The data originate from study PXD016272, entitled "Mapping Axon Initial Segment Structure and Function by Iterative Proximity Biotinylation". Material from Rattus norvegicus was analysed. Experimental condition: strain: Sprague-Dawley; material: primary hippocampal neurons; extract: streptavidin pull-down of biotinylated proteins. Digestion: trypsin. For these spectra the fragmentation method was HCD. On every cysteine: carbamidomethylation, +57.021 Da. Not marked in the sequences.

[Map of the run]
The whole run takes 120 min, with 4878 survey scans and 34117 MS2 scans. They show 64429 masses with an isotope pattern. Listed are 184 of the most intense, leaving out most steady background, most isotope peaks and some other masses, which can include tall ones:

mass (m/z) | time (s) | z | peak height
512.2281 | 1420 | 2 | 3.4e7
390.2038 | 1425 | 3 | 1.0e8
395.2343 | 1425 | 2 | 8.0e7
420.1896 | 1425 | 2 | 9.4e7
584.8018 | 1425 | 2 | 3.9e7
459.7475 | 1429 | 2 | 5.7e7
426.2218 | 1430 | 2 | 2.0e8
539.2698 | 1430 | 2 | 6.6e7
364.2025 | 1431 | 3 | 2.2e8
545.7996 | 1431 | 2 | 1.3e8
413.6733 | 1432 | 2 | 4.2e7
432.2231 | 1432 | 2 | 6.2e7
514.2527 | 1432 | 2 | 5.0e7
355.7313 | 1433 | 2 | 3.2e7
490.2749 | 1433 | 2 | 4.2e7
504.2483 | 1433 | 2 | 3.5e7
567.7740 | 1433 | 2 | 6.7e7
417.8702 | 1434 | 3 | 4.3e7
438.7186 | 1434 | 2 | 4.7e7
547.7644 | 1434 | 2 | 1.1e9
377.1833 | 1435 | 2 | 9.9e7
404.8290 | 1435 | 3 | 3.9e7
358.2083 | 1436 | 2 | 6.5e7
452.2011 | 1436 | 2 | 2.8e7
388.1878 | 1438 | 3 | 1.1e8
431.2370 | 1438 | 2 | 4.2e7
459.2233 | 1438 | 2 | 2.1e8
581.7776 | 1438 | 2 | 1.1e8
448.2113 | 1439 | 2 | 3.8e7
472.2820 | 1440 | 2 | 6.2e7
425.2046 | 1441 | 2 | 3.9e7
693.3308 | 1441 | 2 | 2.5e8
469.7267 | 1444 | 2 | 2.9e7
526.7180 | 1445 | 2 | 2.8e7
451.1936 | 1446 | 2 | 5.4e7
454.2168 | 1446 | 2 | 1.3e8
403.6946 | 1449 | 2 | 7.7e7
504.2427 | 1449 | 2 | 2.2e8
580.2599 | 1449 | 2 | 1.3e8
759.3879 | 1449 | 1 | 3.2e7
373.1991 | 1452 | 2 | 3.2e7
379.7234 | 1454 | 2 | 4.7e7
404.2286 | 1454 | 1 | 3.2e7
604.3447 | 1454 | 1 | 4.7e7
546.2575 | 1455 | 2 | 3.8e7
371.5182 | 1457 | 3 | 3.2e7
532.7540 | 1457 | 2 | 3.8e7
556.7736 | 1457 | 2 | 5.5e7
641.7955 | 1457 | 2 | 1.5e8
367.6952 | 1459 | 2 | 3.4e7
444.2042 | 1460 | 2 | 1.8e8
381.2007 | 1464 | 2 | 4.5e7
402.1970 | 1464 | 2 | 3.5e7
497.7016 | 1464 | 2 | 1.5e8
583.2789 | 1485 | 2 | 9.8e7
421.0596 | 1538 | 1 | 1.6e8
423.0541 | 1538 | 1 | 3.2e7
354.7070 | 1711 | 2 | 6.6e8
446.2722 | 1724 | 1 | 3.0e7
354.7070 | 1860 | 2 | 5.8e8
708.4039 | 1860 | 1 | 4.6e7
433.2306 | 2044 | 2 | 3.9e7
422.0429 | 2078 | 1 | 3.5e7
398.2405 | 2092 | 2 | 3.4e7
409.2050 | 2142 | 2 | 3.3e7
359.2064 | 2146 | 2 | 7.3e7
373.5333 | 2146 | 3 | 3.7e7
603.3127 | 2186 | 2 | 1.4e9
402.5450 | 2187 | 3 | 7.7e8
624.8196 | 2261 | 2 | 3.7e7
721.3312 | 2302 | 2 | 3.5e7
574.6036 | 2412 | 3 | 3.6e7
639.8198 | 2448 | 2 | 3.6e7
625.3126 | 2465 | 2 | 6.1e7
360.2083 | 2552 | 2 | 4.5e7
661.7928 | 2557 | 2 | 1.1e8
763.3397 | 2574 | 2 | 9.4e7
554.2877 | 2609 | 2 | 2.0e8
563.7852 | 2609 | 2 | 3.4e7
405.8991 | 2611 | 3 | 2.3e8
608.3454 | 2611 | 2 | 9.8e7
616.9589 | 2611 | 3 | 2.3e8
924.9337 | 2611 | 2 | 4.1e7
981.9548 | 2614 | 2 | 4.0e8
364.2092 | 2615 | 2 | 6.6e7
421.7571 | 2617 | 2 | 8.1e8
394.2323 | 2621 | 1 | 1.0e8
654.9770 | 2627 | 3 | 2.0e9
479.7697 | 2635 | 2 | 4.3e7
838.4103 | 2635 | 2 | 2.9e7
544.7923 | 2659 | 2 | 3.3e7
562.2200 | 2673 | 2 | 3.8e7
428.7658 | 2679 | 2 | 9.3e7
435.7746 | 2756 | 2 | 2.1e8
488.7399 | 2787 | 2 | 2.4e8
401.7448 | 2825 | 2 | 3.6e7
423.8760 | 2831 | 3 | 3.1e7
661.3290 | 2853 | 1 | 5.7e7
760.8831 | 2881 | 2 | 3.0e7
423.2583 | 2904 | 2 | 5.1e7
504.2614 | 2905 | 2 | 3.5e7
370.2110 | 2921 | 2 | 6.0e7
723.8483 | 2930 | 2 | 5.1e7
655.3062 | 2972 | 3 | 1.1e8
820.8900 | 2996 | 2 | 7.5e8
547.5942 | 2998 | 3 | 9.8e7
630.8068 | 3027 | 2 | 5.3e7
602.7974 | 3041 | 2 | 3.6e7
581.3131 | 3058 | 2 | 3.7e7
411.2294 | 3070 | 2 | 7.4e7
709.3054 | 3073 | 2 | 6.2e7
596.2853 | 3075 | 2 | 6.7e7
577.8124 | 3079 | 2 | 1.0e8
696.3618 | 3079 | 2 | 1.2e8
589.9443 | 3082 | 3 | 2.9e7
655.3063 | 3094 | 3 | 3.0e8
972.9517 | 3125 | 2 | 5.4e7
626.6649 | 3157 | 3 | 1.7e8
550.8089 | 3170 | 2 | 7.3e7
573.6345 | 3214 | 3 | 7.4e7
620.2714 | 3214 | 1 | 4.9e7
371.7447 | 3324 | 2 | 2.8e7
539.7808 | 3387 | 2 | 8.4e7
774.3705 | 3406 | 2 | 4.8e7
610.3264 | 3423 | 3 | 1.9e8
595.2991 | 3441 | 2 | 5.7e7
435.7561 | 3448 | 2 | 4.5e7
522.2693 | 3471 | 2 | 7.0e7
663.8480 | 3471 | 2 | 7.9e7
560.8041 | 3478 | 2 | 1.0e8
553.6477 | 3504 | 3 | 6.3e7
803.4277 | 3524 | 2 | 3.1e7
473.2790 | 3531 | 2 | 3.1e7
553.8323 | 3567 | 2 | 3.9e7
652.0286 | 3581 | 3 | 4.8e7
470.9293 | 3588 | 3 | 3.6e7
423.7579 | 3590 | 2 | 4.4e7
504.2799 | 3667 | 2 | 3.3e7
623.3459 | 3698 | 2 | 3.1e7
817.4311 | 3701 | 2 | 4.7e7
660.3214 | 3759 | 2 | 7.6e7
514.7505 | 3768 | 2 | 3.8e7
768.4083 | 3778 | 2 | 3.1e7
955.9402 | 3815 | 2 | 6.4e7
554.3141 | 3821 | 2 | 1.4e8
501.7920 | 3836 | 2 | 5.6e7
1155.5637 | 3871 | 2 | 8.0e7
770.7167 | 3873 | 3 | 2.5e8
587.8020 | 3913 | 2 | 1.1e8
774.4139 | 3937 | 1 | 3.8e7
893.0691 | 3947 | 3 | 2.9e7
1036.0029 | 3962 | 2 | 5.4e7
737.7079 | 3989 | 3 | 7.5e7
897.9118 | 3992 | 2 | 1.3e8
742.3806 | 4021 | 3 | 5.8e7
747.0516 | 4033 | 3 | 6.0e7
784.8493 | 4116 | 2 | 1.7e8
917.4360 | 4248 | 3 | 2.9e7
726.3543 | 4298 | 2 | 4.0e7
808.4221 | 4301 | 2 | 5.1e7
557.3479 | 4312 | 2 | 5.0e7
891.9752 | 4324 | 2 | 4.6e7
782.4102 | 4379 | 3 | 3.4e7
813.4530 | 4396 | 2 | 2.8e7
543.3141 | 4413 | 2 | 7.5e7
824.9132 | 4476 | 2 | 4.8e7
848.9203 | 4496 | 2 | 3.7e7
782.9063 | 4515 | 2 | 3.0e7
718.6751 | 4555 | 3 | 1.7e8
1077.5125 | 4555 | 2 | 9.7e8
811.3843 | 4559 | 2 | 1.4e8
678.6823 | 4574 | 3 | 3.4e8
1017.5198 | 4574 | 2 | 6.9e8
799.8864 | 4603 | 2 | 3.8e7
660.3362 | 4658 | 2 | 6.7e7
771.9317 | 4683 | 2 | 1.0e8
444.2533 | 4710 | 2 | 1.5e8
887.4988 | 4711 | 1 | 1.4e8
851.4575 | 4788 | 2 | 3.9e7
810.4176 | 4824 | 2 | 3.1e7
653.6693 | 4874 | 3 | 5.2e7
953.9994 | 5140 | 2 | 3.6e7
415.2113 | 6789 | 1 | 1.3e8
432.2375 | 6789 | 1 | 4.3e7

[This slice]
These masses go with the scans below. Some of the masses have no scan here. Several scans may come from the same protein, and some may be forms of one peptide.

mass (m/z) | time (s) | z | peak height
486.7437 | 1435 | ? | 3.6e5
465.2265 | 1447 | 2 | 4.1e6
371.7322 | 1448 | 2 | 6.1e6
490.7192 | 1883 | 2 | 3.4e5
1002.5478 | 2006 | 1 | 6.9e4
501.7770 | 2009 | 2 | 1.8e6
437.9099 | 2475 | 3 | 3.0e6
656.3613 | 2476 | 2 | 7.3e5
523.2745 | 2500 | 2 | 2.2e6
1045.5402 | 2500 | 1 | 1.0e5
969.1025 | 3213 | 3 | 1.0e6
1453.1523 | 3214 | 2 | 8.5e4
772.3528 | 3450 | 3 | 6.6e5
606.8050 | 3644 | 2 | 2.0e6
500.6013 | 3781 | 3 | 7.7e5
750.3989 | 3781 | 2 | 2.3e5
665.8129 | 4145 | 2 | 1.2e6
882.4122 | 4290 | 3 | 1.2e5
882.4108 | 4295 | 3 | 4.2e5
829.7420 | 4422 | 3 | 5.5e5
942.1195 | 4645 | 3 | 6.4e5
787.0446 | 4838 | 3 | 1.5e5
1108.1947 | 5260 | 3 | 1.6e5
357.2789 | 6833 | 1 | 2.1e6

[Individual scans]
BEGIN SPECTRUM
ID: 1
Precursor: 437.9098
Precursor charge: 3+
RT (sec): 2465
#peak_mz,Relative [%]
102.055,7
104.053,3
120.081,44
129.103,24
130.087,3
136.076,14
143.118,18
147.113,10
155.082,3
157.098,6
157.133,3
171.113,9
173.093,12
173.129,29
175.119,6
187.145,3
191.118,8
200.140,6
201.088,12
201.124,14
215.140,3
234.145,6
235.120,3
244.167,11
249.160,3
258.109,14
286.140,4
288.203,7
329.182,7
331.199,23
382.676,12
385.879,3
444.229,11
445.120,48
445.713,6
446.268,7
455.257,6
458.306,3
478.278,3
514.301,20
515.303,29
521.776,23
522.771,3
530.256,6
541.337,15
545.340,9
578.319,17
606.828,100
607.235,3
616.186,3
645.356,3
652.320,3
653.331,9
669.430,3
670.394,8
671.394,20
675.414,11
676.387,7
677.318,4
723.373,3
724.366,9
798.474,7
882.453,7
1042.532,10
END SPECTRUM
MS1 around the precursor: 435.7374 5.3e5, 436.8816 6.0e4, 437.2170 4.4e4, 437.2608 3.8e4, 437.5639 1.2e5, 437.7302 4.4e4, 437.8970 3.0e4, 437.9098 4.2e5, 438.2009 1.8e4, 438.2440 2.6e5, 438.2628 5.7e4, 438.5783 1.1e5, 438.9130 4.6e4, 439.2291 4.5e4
Peptide matches:
- VGLDEEKPLPSK, probability 99%
Explained peaks:
y11 2+	606.828
a2	129.103
y9 2+	521.776
y3	331.199
y10 2+	578.319
y5	541.337
y1	147.113
y7	798.474
imm(E)	102.055
b2	157.098
y8-H2O 2+	455.257
y2	234.145
internal GLD	286.140
y6	669.430
y10 3+	385.879
y1-NH3	130.087

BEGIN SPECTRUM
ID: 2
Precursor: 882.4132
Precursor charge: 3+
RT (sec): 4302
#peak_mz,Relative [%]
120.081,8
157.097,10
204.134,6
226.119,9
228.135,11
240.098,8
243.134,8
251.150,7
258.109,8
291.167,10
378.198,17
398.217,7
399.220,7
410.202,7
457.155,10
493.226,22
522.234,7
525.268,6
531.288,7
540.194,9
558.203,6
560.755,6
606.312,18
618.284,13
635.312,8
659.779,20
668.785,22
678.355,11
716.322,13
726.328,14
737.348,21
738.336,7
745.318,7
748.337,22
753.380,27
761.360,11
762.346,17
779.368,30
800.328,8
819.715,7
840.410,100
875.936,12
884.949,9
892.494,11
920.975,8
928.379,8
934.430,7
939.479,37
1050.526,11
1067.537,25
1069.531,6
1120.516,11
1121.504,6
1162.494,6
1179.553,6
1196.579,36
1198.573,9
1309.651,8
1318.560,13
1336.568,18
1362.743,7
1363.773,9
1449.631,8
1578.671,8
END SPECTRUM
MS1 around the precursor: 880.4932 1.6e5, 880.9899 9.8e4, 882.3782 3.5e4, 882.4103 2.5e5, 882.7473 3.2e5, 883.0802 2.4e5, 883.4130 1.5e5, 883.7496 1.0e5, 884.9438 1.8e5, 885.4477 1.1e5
Peptide matches:
- QPPSPQGSPEDDTLEQVSFLDSSGK, probability 99%
Explained peaks:
y8	840.410
y9	939.479
y11	1196.579
b8	779.368
y7	753.380
y10	1067.537
y5	493.226
b13	1336.568
y6	606.312
y4	378.198
b8-NH3	762.346
b6-NH3	618.284
b13-H2O	1318.560
internal QV	228.135
b8-H2O	761.360
y3	291.167
internal PEDD	457.155
b2	226.119
internal EQ-H2O	240.098
y12	1309.651
b14	1449.631
internal LE	243.134
imm(F)	120.081
internal EQ	258.109
b6	635.312
b15	1578.671
b4	410.202
y2	204.134
internal PEDDT	558.203
y11-NH3	1179.553
y10-H2O 2+	525.268

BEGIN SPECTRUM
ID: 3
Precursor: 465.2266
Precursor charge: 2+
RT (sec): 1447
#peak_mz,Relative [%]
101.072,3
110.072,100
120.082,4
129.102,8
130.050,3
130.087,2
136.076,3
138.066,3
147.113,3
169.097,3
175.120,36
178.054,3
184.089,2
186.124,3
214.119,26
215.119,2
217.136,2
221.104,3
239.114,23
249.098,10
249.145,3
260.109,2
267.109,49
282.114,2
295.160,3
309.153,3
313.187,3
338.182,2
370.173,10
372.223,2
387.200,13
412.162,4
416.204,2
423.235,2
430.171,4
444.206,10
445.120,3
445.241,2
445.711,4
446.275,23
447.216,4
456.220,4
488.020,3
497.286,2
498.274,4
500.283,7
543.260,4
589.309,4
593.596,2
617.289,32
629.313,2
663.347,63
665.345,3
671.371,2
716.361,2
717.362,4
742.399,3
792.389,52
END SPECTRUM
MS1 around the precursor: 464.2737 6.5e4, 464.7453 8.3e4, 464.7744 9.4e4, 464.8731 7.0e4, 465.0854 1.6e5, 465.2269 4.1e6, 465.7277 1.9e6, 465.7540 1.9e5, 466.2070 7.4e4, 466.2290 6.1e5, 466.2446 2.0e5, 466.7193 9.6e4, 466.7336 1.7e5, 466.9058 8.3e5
Peptide matches:
- HEYLPDR, probability 99%
Explained peaks:
imm(H)	110.072
y5	663.347
y6	792.389
b2	267.109
y1	175.120
a2	239.114
y3	387.200
y3-NH3	370.173
b2-H2O	249.098
y4	500.283
b3	430.171
b4	543.260
precursor-H2O 2+	456.220
b3-H2O	412.162
imm(Y)	136.076

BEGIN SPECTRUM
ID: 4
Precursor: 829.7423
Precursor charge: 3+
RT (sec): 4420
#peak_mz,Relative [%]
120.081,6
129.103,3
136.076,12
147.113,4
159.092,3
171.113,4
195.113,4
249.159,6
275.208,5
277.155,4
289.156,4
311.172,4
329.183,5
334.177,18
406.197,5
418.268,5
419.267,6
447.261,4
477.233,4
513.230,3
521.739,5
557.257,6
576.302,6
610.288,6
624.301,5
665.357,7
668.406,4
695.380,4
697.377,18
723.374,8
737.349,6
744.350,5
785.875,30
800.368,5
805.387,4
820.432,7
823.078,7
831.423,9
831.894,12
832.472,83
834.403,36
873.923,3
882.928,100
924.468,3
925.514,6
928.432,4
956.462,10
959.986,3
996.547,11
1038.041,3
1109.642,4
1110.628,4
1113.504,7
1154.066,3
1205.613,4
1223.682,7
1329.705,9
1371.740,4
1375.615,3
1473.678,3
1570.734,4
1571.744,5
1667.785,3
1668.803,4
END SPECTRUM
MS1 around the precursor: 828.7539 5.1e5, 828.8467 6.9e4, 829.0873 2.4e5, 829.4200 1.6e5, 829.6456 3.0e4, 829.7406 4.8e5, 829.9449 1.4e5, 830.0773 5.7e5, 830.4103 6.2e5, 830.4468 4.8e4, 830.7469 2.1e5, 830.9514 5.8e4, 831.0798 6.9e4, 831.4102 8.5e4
Peptide matches:
- VAYIEFPPPPPLDADQMESDKK, probability 99%
Explained peaks:
y16 2+	882.928
y15 2+	834.403
y14 2+	785.875
b3	334.177
imm(Y)	136.076
y17 2+	956.462
b6	723.374
b7	820.432
y6	737.349
imm(F)	120.081
a4	419.267
b5	576.302
internal YI-CO	249.159
y2	275.208
y14 isotope	1571.744
internal YIE	406.197
y14	1570.734
internal AYIE	477.233
internal PP	195.113
a6	695.380
internal YI	277.155
b2	171.113
y1	147.113
b4	447.261
y1-H2O	129.103
y13	1473.678
y15	1667.785
y16-H2O 2+	873.923

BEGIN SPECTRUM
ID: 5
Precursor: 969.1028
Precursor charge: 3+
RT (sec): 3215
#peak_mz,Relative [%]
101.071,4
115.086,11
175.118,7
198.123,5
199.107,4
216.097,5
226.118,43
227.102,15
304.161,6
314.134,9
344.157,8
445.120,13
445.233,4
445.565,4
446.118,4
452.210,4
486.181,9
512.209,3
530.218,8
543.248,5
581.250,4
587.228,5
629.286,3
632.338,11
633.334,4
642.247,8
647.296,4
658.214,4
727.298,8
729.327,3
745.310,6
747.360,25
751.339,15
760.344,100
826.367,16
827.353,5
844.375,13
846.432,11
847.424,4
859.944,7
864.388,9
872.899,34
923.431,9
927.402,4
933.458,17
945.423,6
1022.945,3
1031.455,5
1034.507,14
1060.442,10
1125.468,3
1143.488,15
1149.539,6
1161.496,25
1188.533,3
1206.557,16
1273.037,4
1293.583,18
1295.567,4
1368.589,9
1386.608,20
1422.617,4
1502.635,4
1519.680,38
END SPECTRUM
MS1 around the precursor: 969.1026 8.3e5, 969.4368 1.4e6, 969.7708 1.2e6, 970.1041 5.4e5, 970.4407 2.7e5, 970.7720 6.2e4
Peptide matches:
- SGAQGEGGTVTDTPQPESGDTSVDTNLER, probability 99%
Explained peaks:
y14 2+	760.344
internal PQ	226.118
y14	1519.680
y16 2+	872.899
y6	747.360
b13	1161.496
b15	1386.608
y12	1293.583
y8	933.458
b10-H2O	826.367
y11	1206.557
y14-H2O 2+	751.339
b13-H2O	1143.488
internal PE	227.102
y9	1034.507
b10	844.375
y7	846.432
y5	632.338
b12	1060.442
internal PESGD	486.181
y16-NH3 2+	864.388
internal DTP	314.134
y17 2+	923.431
b15-H2O	1368.589
b4	344.157
b9-H2O	727.298
b6	530.218
y1	175.118
b11	945.423
y10	1149.539
b9	745.310
y2	304.161
b10-NH3	827.353
internal PESGDT	587.228
internal PQ-CO	198.123
b3	216.097
y19 2+	1031.455
y12 2+	647.296
internal TP	199.107
y13	1422.617
internal PQPE	452.210
imm(Q)	101.071
y19-NH3 2+	1022.945
b6-H2O	512.209
y23 2+	1188.533

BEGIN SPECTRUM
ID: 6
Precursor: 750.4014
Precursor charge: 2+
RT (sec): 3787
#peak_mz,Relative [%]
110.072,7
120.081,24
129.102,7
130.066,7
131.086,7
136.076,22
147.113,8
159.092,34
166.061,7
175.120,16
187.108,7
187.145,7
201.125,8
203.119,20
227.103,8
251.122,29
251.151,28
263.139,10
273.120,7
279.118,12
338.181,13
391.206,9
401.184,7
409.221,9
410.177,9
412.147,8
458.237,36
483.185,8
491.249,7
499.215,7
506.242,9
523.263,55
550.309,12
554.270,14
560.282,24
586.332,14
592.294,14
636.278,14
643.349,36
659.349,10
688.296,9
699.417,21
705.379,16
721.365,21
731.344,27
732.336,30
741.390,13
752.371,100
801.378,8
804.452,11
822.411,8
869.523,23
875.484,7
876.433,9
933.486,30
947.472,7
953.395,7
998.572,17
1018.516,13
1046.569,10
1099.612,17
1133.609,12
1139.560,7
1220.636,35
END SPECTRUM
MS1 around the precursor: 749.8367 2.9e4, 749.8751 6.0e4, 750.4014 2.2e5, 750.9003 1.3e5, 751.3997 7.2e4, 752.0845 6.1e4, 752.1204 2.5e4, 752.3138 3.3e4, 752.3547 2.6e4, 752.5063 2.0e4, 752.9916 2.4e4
Peptide matches:
- DVWTEGILKPADR, probability 90%
Explained peaks:
y11 2+	643.349
y4	458.237
imm(W)	159.092
y8	869.523
y6	699.417
y10	1099.612
y9	998.572
y1	175.120
y5	586.332
precursor-H2O 2+	741.390
y10 2+	550.309
b6	688.296
b7	801.378
b3	401.184
a2	187.108
y2-NH3	273.120
Looks chimeric with: FMSSIEVITSQEK, 2+, precursor 749.88. Ions: y1 147.113, b2 279.118, y4 491.249, y5 592.294, y6 705.379, y7 804.452, y8 933.486, y9 1046.569, y10 1133.609, y11 1220.636

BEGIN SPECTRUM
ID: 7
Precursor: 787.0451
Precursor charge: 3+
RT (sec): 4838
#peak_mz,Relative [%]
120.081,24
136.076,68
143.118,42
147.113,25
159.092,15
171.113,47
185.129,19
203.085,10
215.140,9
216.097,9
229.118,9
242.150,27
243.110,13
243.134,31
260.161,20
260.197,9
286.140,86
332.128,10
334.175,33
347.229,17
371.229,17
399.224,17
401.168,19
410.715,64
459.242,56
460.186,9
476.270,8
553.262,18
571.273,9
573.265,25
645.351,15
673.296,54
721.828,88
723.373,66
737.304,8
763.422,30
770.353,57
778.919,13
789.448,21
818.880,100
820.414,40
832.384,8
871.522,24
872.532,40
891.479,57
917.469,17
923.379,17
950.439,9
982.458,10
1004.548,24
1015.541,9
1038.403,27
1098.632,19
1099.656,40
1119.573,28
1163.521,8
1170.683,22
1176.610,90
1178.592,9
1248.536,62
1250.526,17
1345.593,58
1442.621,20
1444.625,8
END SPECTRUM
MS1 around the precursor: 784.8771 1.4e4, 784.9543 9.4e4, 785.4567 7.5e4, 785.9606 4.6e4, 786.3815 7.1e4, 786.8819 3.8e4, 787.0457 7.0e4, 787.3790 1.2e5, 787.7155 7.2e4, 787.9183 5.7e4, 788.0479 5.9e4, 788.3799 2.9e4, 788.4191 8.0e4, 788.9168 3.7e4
Against scan 4, the neutral mass is about 128.09 Da lighter. The peaks in common include that scan's b2, b3, b6, b7 and y1. Shifted by that mass, divided by the ion's charge: scan 4's y13 to 1345.593 (y12 here), y14 to 1442.621 (y13 here), y14 2+ to 721.828 (y13 2+ here), y15 2+ to 770.353 (y14 2+ here), y16 2+ to 818.880 (y15 2+ here).
Peptide matches:
- VAYIEFPPPPPLDADQMESDK, probability 99%
Explained peaks:
y15 2+	818.880
y13 2+	721.828
imm(Y)	136.076
b6	723.373
y11	1248.536
y12	1345.593
y14 2+	770.353
y12 2+	673.296
b2	171.113
a2	143.118
b7	820.414
b3	334.175
internal IE	243.134
y9	1038.403
y1	147.113
imm(F)	120.081
y13	1442.621
internal YIEF	553.262
y8	923.379
b8	917.469
internal LD	229.118
internal IE-CO	215.140
y6	737.304

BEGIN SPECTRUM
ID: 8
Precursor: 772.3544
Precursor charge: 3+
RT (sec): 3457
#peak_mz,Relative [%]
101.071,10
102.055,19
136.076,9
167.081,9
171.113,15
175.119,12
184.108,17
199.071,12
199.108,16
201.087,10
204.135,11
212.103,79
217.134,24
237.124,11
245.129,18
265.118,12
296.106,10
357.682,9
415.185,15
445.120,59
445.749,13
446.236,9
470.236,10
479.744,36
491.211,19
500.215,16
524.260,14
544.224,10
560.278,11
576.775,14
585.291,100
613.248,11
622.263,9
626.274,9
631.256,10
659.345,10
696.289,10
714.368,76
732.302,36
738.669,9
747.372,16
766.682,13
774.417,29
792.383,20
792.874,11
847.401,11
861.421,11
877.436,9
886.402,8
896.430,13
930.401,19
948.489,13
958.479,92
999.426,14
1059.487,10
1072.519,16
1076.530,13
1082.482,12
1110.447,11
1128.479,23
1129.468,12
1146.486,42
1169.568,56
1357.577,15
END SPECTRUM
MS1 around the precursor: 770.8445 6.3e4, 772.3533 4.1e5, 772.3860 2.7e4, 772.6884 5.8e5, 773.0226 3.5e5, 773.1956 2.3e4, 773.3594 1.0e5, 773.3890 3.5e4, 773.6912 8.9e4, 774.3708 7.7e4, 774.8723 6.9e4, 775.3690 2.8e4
Peptide matches:
- TPTDESTPTSEPNPFPFHEGK, probability 98%
Explained peaks:
y10 2+	585.291
y8	958.479
internal PN	212.103
y6	714.368
y10	1169.568
b11	1146.486
y8 2+	479.744
b7	732.302
internal PF-CO	217.134
b11-H2O	1128.479
y14 2+	792.383
imm(E)	102.055
b9	930.401
internal PF	245.129
internal PN-CO	184.108
y9	1072.519
b2	199.108
b4	415.185
b13	1357.577
a2	171.113
y10-NH3 2+	576.775
b10-H2O	999.426
precursor-NH3 3+	766.682
y2	204.135
y7	861.421
b6-H2O	613.248
y4	470.236
b5	544.224
b6	631.256
y20 3+	738.669
y6 2+	357.682
internal PTSEPN	626.274

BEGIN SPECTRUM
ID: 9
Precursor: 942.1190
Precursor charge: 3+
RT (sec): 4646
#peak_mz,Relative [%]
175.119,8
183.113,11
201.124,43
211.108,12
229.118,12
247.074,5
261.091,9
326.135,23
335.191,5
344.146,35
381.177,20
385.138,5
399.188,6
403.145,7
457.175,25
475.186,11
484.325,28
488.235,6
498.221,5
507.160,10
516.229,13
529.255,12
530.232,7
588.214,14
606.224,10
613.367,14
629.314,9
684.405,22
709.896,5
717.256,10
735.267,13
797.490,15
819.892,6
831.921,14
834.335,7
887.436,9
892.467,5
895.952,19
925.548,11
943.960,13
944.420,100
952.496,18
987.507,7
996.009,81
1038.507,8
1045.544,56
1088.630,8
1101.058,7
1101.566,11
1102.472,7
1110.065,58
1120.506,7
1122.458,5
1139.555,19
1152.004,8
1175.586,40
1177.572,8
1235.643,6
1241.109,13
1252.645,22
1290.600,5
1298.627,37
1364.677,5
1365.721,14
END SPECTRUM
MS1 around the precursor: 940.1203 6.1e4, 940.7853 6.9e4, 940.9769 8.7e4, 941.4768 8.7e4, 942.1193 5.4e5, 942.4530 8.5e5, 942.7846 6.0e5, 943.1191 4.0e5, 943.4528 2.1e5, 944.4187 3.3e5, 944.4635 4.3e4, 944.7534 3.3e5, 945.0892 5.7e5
Peptide matches:
- EVDMMEVSLQDESDKYQLAEPVIR, probability 99%
Explained peaks:
y17 2+	996.009
y19 2+	1110.065
y18 2+	1045.544
a2	201.124
y20 2+	1175.586
y22 2+	1298.627
b3	344.146
y4	484.325
b4-H2O	457.175
b3-H2O	326.135
y6	684.405
y15 2+	895.952
y16 2+	952.496
y7	797.490
b5-H2O	588.214
y14 2+	831.921
y5	613.367
b6	735.267
y21 2+	1241.109
b2-H2O	211.108
b2	229.118
y19-H2O 2+ isotope	1101.566
b4	475.186
y8	925.548
b5	606.224
b6-H2O	717.256
internal DMME	507.160
internal ME	261.091
y15-NH3 2+	887.436
y1	175.119
b7	834.335
y19-H2O 2+	1101.058
internal DM	247.074
Looks chimeric with: EASDIILTDDNFTSIVK, 2+, precursor 940.98. Ions: b4 403.145, b5 516.229, b6 629.314, y9 1038.507, y10 1139.555, y11 1252.645, y12 1365.721

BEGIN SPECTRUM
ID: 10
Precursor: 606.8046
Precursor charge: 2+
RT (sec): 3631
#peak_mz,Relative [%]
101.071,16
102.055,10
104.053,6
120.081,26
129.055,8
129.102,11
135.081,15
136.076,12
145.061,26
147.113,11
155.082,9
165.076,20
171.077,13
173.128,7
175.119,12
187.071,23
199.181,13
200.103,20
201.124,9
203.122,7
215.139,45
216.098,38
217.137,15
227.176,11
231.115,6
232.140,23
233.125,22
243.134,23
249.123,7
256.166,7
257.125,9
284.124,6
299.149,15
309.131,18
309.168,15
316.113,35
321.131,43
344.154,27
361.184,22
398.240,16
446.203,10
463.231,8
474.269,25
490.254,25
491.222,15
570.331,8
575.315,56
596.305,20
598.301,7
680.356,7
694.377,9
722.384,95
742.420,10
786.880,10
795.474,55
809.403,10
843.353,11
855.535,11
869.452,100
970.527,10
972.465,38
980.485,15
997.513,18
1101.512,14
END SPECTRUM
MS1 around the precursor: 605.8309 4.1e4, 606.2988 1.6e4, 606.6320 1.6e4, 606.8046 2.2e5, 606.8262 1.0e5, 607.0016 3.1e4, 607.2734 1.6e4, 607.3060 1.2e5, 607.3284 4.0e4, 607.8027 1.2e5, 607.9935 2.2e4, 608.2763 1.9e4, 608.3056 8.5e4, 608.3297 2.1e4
Peptide matches:
- SGAQFFTLEGR, probability 99%
Explained peaks:
y7	869.452
y6	722.384
y5	575.315
internal TL	215.139
b3	216.098
b4	344.154
imm(F)	120.081
b2	145.061
y4	474.269
y8-H2O 2+	490.254
y2	232.140
internal EG	187.071
y3	361.184
internal AQ	200.103
y8	997.513
imm(Q)	101.071
y8-NH3	980.485
b5	491.222
y1	175.119
imm(E)	102.055
internal GAQ	257.125
a5	463.231
internal FT	249.123
internal FT-H2O	231.115
Looks chimeric with: IEYDTFGELK, 2+, precursor 607.80. Ions: y1 147.113, b2 243.134, y6 694.377, y7 809.403, y8 972.465, y9 1101.512

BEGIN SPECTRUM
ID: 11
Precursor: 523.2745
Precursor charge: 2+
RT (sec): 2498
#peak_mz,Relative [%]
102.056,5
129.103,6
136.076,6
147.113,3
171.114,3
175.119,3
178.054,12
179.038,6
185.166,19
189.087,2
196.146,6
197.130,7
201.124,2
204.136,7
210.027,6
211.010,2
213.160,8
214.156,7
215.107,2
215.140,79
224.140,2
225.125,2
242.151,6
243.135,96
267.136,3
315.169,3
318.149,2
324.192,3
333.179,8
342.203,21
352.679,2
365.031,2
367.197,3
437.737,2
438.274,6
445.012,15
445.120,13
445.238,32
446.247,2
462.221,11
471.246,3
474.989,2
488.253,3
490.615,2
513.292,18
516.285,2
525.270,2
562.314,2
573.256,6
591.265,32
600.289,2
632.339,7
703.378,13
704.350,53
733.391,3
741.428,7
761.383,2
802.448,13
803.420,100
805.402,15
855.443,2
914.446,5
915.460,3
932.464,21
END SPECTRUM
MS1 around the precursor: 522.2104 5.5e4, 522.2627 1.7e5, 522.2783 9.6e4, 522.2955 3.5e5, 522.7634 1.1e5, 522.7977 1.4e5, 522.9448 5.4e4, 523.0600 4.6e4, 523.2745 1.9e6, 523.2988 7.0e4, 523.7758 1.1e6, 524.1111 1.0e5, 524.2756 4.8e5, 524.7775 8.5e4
Peptide matches:
- LEVIEEEGK, probability 99%
Explained peaks:
y7	803.420
b2	243.135
a2	215.140
y6	704.350
y5	591.265
b3	342.203
y8	932.464
internal VI-CO	185.166
y4	462.221
internal VI	213.160
y3	333.179
y2	204.136
y1-H2O	129.103
y5-H2O	573.256
imm(E)	102.056
y8-H2O	914.446
b3-H2O	324.192
internal EVIE	471.246
y3-H2O	315.169
y1	147.113
b2-H2O	225.125
y6 2+	352.679

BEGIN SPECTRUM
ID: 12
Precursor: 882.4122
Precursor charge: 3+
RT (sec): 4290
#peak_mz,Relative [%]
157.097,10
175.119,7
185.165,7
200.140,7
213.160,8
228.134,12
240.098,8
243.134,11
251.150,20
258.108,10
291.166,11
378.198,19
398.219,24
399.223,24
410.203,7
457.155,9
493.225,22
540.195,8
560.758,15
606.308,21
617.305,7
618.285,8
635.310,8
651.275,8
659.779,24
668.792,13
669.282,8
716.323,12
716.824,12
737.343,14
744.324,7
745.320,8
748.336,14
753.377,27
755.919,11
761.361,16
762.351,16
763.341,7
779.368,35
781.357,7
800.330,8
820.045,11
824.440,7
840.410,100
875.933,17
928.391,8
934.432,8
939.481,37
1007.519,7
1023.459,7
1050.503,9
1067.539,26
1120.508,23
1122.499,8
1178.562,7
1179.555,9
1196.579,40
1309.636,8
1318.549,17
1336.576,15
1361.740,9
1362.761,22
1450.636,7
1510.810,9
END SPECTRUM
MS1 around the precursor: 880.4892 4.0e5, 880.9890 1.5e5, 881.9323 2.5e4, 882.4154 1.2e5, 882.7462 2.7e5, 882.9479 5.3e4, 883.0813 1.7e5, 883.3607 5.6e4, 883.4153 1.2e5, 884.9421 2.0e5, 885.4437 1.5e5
The same precursor as scan 2 and at about the same time. Recurring here: scan 2's y4, y5, y6, y7, y8, y9, y10 and y11.
Peptide matches:
- QPPSPQGSPEDDTLEQVSFLDSSGK, probability 99%
Explained peaks:
y8	840.410
y11	1196.579
y9	939.481
b8	779.368
y7	753.377
y10	1067.539
y5	493.225
y6	606.308
y4	378.198
b13-H2O	1318.549
b8-H2O	761.361
b13	1336.576
internal QV	228.134
y3	291.166
internal LE	243.134
internal EQ	258.108
y11-NH3	1179.555
y10-NH3	1050.503
internal PEDD	457.155
b6	635.310
internal EQ-H2O	240.098
b6-NH3	618.285
b4	410.203
internal QV-CO	200.140
y11-H2O	1178.562
b6-H2O	617.305

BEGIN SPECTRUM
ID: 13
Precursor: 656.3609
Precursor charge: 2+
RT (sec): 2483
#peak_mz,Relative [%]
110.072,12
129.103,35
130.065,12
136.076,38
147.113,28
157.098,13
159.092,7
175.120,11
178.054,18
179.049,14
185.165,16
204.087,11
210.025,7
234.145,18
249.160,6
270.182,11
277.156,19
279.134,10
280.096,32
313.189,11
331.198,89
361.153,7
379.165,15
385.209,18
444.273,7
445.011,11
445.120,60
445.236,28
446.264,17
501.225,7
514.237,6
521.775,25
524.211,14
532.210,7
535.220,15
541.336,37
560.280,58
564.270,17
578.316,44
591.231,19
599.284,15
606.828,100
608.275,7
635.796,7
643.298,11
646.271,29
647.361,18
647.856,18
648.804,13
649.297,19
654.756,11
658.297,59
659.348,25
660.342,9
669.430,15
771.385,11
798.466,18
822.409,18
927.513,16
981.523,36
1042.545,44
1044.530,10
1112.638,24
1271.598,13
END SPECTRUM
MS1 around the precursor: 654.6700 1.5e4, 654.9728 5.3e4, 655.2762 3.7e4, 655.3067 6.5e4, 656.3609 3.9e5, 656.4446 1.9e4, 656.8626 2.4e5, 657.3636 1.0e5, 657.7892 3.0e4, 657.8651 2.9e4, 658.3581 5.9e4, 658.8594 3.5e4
Same neutral mass as scan 1, at another charge and at about the same time. The peaks in common include that scan's y2, y3, y5, y6, y7, y9 2+, y10 2+ and y11 2+.
Peptide matches:
- VGLDEEKPLPSK, probability 99%
Explained peaks:
y11 2+	606.828
y3	331.198
y10 2+	578.316
y9	1042.545
y5	541.336
b9	981.523
a2	129.103
y1	147.113
y9 2+	521.775
precursor-NH3 2+	647.856
y7	798.466
y2	234.145
precursor-H2O 2+	647.361
b4	385.209
y8	927.513
y6	669.430
b2	157.098
b3	270.182
y3-H2O	313.189
b7	771.385
b6	643.298

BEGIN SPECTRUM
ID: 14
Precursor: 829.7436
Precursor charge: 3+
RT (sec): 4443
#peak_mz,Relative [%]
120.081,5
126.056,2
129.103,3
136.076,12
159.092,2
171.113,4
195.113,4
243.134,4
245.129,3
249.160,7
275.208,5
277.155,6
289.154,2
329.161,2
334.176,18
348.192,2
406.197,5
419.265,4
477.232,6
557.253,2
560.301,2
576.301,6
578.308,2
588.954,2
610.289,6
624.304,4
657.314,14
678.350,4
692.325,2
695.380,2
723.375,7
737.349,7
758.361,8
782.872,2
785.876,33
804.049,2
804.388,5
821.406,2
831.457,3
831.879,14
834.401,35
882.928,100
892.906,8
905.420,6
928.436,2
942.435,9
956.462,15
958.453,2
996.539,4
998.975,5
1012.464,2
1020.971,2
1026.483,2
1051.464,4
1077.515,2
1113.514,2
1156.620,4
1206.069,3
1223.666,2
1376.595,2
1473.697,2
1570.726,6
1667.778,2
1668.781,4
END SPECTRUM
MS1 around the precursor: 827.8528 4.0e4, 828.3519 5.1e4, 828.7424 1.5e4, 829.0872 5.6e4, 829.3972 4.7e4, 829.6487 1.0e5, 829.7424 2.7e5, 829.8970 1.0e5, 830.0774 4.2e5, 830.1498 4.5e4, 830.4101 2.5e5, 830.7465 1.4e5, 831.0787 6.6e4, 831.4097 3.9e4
The same precursor as scan 4 and at about the same time. Recurring here: scan 4's y6, y13, y14, y14 2+, y15, y15 2+, y16 2+ and y17 2+.
Peptide matches:
- VAYIEFPPPPPLDADQMESDKK, probability 99%
Explained peaks:
y16 2+	882.928
y15 2+	834.401
y14 2+	785.876
b3	334.176
y17 2+	956.462
imm(Y)	136.076
y6	737.349
internal YI-CO	249.160
b6	723.375
internal AYIE	477.232
b5	576.301
internal YI	277.155
y14	1570.726
imm(F)	120.081
internal YIE	406.197
y2	275.208
internal PP	195.113
b2	171.113
b9-H2O	996.539
y15 isotope	1668.781
internal IE	243.134
y9	1051.464
internal FP	245.129
y1-H2O	129.103
y13	1473.697
y15	1667.778
y19 2+	1077.515
internal AYI	348.192
y18-NH3 2+	1012.464
a6	695.380
y18 2+	1020.971

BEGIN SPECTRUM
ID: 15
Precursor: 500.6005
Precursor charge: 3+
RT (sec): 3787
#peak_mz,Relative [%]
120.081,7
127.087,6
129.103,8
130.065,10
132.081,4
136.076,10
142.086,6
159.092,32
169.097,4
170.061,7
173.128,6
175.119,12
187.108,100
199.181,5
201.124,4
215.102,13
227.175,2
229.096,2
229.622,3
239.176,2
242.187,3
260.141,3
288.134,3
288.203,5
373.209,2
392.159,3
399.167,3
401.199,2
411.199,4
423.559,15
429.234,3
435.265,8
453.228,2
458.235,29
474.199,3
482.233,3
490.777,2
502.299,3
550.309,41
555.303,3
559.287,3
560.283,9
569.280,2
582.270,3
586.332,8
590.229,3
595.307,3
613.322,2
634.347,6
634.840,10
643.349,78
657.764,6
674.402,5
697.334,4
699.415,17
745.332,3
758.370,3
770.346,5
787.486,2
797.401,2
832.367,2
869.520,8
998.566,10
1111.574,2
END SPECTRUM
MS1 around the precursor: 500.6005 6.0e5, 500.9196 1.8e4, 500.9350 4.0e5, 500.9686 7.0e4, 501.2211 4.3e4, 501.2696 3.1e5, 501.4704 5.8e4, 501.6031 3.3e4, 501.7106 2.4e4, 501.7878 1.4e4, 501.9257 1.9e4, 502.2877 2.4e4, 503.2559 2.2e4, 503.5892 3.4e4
Same neutral mass as scan 6, in a different charge state and at about the same time. Recurring here: that scan's y1, y4, y5, y6, y8, y9, y10 2+ and y11 2+.
Peptide matches:
- DVWTEGILKPADR, probability 99%
Explained peaks:
a2	187.108
y11 2+	643.349
y10 2+	550.309
imm(W)	159.092
y4	458.235
y6	699.415
b2	215.102
y1	175.119
y11-NH3 2+	634.840
y9	998.566
y8	869.520
y5	586.332
y8 2+	435.265
y11-H2O 2+	634.347
internal IL-CO	199.181
internal PA	169.097
internal WT	288.134
internal WTEG	474.199
y4 2+	229.622
internal WT-CO	260.141
y11 3+	429.234
internal LK	242.187
internal IL	227.175
y9-H2O 2+	490.777

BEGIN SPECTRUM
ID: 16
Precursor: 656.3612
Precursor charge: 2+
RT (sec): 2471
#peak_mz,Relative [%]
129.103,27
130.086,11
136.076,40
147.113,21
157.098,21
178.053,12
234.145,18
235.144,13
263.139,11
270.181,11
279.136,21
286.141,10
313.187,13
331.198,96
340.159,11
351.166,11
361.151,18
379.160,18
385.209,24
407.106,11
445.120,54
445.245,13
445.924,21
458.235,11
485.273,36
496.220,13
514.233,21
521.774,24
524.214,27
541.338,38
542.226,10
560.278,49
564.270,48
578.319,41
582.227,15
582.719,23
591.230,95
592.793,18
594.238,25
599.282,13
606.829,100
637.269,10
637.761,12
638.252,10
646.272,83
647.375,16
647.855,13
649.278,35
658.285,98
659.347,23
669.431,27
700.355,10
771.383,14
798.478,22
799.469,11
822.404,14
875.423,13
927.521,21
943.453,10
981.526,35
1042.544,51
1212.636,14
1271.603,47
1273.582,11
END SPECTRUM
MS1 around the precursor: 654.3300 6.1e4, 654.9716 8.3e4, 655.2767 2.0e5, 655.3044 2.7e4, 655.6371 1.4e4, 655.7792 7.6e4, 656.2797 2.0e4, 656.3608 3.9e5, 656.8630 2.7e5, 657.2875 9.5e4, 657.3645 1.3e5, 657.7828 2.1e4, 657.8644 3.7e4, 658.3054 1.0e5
Same neutral mass as scan 1, at another charge and at about the same time. Recurring here: scan 1's y2, y3, y5, y6, y7, y9 2+, y10 2+ and y11 2+.
Peptide matches:
- VGLDEEKPLPSK, probability 99%
Explained peaks:
y11 2+	606.829
y3	331.198
y9	1042.544
y10 2+	578.319
y5	541.338
b9	981.526
a2	129.103
y6	669.431
y9 2+	521.774
b4	385.209
y7	798.478
y1	147.113
b2	157.098
y8	927.521
y2	234.145
y11	1212.636
b7	771.383
y3-H2O	313.187
precursor-NH3 2+	647.855
b3	270.181
y1-NH3	130.086
internal GLD	286.141

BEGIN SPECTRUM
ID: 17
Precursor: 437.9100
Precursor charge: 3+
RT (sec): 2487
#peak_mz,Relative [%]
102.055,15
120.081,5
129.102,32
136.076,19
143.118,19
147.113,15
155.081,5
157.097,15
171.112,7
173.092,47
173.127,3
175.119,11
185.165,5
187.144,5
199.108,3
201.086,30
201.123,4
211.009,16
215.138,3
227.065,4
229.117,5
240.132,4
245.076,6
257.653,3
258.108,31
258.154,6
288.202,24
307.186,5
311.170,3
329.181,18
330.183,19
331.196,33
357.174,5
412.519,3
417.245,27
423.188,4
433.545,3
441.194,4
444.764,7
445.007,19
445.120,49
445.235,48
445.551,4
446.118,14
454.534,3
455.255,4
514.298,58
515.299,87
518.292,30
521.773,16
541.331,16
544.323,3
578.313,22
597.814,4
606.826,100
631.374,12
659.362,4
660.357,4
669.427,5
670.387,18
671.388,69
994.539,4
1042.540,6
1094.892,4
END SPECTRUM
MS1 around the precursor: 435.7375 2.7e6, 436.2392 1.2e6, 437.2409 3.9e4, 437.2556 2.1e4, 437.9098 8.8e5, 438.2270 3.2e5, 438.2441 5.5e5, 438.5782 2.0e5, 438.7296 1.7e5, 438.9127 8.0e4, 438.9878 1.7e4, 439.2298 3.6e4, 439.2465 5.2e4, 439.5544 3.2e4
The same neutral mass as scan 16, at another charge and at about the same time. Shared peaks include that scan's y1, y3, y5, y6, y9, y9 2+, y10 2+ and y11 2+.
Peptide matches:
- VGLDEEKPLPSK, probability 99%
Explained peaks:
y11 2+	606.826
y3	331.196
a2	129.102
y10 2+	578.313
y9 2+	521.773
y5	541.331
b2	157.097
imm(E)	102.055
y1	147.113
y9	1042.540
y6	669.427
y11-H2O 2+	597.814
y8-H2O 2+	455.255

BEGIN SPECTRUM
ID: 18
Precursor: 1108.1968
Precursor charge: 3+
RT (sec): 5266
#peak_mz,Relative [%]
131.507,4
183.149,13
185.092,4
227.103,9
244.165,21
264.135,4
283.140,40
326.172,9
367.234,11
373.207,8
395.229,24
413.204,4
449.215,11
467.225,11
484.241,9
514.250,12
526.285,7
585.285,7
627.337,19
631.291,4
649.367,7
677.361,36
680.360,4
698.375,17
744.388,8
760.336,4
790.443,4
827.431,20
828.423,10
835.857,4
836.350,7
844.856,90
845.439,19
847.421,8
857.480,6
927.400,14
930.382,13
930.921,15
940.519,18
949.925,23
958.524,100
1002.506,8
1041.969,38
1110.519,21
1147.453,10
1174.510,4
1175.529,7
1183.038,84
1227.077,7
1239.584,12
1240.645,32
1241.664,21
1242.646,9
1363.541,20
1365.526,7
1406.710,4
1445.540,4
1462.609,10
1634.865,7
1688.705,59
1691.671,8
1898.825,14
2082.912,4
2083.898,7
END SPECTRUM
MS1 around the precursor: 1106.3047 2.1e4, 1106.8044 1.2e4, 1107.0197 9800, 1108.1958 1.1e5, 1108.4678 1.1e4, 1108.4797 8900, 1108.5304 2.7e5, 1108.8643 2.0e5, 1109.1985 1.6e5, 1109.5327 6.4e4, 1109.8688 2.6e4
Peptide matches:
- TPDSLIAFIPGQPSPIPEVSEEEEEEEEPK, probability 99%
Explained peaks:
b9	958.524
y14 2+	844.856
y21 2+	1183.038
y14	1688.705
internal PGQ	283.140
y18 2+	1041.969
b12	1240.645
internal PSPI	395.229
y16 2+	949.925
y2	244.165
b8-H2O	827.431
y11	1363.541
b8	845.439
b6	627.337
b9-H2O	940.519
b7	698.375
y16	1898.825
y22 2+	1239.584
b5	514.250
internal PGQPS	467.225
y9	1147.453
y12	1462.609
internal PEV	326.172
y4-H2O	484.241
internal PE	227.103
y3	373.207
b16	1634.865
internal PDSLI	526.285
y14-NH3 2+	836.350
internal PS	185.092
b14-H2O	1406.710
b7-H2O	680.360
y18	2082.912
internal PDSL	413.204
y5	631.291
y14-H2O 2+	835.857
y6	760.336
y21-NH3 2+	1174.510

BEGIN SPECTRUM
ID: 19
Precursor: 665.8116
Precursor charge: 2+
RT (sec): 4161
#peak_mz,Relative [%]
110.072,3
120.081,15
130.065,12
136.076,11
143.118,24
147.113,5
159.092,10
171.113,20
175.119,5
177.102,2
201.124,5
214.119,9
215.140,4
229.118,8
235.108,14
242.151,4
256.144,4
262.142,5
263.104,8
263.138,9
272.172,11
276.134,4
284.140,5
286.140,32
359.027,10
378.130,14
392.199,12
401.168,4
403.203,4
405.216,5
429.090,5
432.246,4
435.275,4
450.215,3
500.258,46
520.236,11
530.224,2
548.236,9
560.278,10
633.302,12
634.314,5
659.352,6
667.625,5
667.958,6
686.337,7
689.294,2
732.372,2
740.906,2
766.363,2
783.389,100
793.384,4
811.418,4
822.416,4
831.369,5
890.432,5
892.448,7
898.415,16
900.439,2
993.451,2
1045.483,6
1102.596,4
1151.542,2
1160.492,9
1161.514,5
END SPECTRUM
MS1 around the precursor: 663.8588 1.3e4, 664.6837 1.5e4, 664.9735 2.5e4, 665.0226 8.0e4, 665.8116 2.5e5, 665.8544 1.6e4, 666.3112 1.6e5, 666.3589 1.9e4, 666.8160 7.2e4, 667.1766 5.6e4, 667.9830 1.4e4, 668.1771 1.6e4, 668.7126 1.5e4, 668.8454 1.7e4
Peptide matches:
- GLDFDPWPNNR, probability 99%
Explained peaks:
y6	783.389
y4	500.258
b3	286.140
a2	143.118
b2	171.113
y7	898.415
imm(F)	120.081
internal DFD	378.130
internal DF-CO	235.108
y6 2+	392.199
imm(W)	159.092
b5	548.236
internal LD	229.118
internal DF	263.104
y5	686.337
y8	1045.483
y1	175.119
internal LD-CO	201.124
b7	831.369
internal PW	284.140
internal PW-CO	256.144
y3	403.203
y6-NH3	766.363
b5-H2O	530.224

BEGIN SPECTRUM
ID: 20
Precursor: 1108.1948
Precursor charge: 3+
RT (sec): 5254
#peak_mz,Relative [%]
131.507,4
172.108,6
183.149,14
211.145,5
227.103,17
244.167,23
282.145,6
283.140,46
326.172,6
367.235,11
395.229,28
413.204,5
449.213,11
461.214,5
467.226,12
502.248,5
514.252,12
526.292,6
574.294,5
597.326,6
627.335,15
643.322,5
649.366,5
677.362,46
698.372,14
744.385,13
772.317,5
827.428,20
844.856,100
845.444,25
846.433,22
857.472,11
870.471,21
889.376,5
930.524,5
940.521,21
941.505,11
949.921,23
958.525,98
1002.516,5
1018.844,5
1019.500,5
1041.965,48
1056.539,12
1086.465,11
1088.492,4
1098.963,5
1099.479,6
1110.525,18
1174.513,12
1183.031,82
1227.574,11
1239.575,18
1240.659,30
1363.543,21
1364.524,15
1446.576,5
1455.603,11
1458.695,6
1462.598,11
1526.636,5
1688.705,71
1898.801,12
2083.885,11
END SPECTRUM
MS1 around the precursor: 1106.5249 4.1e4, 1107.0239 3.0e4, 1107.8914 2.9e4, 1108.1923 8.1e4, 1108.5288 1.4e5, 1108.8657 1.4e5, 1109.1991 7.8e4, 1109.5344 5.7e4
Same precursor as scan 18 and at about the same time. The peaks in common include that scan's y11, y12, y14, y14 2+, y16 2+, y18 2+, y21 2+ and y22 2+.
Peptide matches:
- TPDSLIAFIPGQPSPIPEVSEEEEEEEEPK, probability 90%
Explained peaks:
y14 2+	844.856
b9	958.525
y21 2+	1183.031
y14	1688.705
y18 2+	1041.965
internal PGQ	283.140
b12	1240.659
internal PSPI	395.229
b8	845.444
y2	244.167
y16 2+	949.921
b9-H2O	940.521
y11	1363.543
b8-H2O	827.428
y22 2+	1239.575
internal PE	227.103
b6	627.335
b7	698.372
internal IP-CO	183.149
b5	514.252
y21-NH3 2+	1174.513
internal PGQPS	467.226
y12	1462.598
internal PDSLIA	597.326
internal PSP	282.145
internal PEV	326.172
y4	502.248
internal IP	211.145
a9	930.524
y7	889.376
internal PDSL	413.204

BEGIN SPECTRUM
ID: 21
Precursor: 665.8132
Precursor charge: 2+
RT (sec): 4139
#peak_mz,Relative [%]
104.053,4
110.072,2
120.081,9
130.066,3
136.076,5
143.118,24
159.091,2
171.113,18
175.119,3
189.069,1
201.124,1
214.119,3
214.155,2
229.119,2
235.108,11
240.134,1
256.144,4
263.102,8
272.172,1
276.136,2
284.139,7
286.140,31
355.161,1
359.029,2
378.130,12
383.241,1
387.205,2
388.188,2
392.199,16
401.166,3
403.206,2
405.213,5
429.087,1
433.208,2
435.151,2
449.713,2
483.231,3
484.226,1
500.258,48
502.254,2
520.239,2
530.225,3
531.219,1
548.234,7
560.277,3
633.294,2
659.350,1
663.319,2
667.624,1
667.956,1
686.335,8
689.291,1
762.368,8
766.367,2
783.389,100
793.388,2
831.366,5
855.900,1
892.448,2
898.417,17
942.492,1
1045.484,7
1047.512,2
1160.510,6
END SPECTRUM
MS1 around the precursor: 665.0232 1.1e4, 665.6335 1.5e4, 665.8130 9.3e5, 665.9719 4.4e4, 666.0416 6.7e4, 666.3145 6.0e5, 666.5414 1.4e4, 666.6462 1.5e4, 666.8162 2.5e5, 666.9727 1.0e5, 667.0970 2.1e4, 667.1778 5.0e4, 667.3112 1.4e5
The same precursor as scan 19 and at about the same time. The peaks in common include that scan's y1, y3, y4, y5, y6, y6 2+, y7 and y8.
Peptide matches:
- GLDFDPWPNNR, probability 99%
Explained peaks:
y6	783.389
y4	500.258
b3	286.140
a2	143.118
b2	171.113
y7	898.417
y6 2+	392.199
internal DFD	378.130
internal DF-CO	235.108
imm(F)	120.081
y5	686.335
internal DF	263.102
y8	1045.484
internal PW	284.139
b5	548.234
y9	1160.510
a4	405.213
b7	831.366
internal PW-CO	256.144
b5-H2O	530.225
y1	175.119
y4-NH3	483.231
a5	520.239
y6-NH3	766.367
imm(W)	159.091
internal LD	229.119
b4	433.208
y7 2+	449.713
y3	403.206
internal LD-CO	201.124

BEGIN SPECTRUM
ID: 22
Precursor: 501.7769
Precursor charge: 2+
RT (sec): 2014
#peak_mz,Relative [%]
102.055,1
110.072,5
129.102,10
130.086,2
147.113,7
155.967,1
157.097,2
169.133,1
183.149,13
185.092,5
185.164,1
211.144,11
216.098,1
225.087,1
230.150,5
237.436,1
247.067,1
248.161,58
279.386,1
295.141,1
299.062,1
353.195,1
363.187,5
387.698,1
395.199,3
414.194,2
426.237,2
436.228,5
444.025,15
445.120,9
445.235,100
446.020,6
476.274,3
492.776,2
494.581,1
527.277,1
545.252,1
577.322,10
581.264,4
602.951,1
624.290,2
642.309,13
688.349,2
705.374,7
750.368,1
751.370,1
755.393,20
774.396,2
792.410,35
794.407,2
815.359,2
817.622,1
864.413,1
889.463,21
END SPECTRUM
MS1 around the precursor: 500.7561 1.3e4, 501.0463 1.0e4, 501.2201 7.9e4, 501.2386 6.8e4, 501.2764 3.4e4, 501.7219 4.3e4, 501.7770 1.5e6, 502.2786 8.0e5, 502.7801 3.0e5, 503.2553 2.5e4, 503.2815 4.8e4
Peptide matches:
- LPSQTIDTK, probability 99%
Explained peaks:
y8 2+	445.235
y2	248.161
y7	792.410
y8	889.463
b7	755.393
internal PSQTID	642.309
a2	183.149
b2	211.144
y5	577.322
y1-H2O	129.102
y6	705.374
y1	147.113
y8-H2O 2+	436.228
internal PS	185.092
y3	363.187
y2-H2O	230.150
y4	476.274
internal PS-CO	157.097
y1-NH3	130.086
y7-H2O	774.396
precursor-H2O 2+	492.776
y6-NH3	688.349
b4	426.237
y6 2+	353.195
b5	527.277
y7-H2O 2+	387.698
internal SQ	216.098

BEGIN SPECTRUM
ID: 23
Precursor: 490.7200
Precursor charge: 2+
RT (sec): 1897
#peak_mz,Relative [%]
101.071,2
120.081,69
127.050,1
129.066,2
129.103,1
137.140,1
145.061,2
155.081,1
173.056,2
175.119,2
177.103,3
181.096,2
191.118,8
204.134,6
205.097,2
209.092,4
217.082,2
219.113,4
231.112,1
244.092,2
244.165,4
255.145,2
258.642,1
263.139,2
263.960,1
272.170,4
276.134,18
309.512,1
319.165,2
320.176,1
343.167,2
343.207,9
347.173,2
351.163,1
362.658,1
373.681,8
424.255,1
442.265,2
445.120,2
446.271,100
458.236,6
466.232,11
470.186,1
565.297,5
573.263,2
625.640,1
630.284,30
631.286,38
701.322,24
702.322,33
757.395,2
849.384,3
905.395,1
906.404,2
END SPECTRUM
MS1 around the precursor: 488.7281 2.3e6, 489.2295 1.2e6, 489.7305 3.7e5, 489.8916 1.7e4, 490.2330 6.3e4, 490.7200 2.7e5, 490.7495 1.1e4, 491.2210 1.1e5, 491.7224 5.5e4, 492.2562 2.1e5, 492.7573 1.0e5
Peptide matches:
- GDNEVFDGK, probability 80%
Explained peaks:
imm(F)	120.081
y4	466.232
y2	204.134
y5	565.297
y3	319.165
b2	173.056
a2	145.061
y8-H2O	905.395
y1-H2O	129.103

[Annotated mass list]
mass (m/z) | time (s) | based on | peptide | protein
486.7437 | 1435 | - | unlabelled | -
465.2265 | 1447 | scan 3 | HEYLPDR | Ank3
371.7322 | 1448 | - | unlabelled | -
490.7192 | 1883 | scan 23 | GDNEVFDGK (uncertain) | Ank3, if the peptide is right
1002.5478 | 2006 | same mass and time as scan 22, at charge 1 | LPSQTIDTK | Ank3
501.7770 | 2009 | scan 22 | LPSQTIDTK | Ank3
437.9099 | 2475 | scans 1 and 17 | VGLDEEKPLPSK | Ank3
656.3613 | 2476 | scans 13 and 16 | VGLDEEKPLPSK | Ank3
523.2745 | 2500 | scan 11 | LEVIEEEGK | Ank3
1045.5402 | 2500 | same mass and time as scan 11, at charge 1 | LEVIEEEGK | Ank3
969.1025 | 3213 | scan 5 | SGAQGEGGTVTDTPQPESGDTSVDTNLER | Ank3
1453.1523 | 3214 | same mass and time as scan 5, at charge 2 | SGAQGEGGTVTDTPQPESGDTSVDTNLER | Ank3
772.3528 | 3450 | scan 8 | TPTDESTPTSEPNPFPFHEGK | Ank3
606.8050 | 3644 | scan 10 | SGAQFFTLEGR | Ank3
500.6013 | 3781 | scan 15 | DVWTEGILKPADR | Ank3
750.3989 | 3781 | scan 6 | DVWTEGILKPADR | Ank3
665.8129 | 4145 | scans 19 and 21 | GLDFDPWPNNR | Ank3
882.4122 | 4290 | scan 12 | QPPSPQGSPEDDTLEQVSFLDSSGK | Ank3
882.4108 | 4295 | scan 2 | QPPSPQGSPEDDTLEQVSFLDSSGK | Ank3
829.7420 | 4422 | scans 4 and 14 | VAYIEFPPPPPLDADQMESDKK | Ank3
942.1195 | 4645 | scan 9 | EVDMMEVSLQDESDKYQLAEPVIR | Ank3
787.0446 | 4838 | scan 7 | VAYIEFPPPPPLDADQMESDK | Ank3
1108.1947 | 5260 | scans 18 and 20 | TPDSLIAFIPGQPSPIPEVSEEEEEEEEPK | Ank3
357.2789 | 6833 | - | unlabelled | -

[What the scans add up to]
- Scans 1, 2, 3, 4, 5, 6, 7, 8, 9, 10, 11, 12, 13, 14, 15, 16, 17, 18, 19, 20, 21 and 22: 14 peptides of Ankyrin 3 (Ank3, A0ABK0M8U1). These scans cover residues 3085-3109, 3130-3159, 3189-3241, 3372-3380, 3382-3394, 3401-3421, 3436-3446, 3477-3487, 3525-3545 and 3581-3609 of its 4292 residues. Scan 23 may belong here too.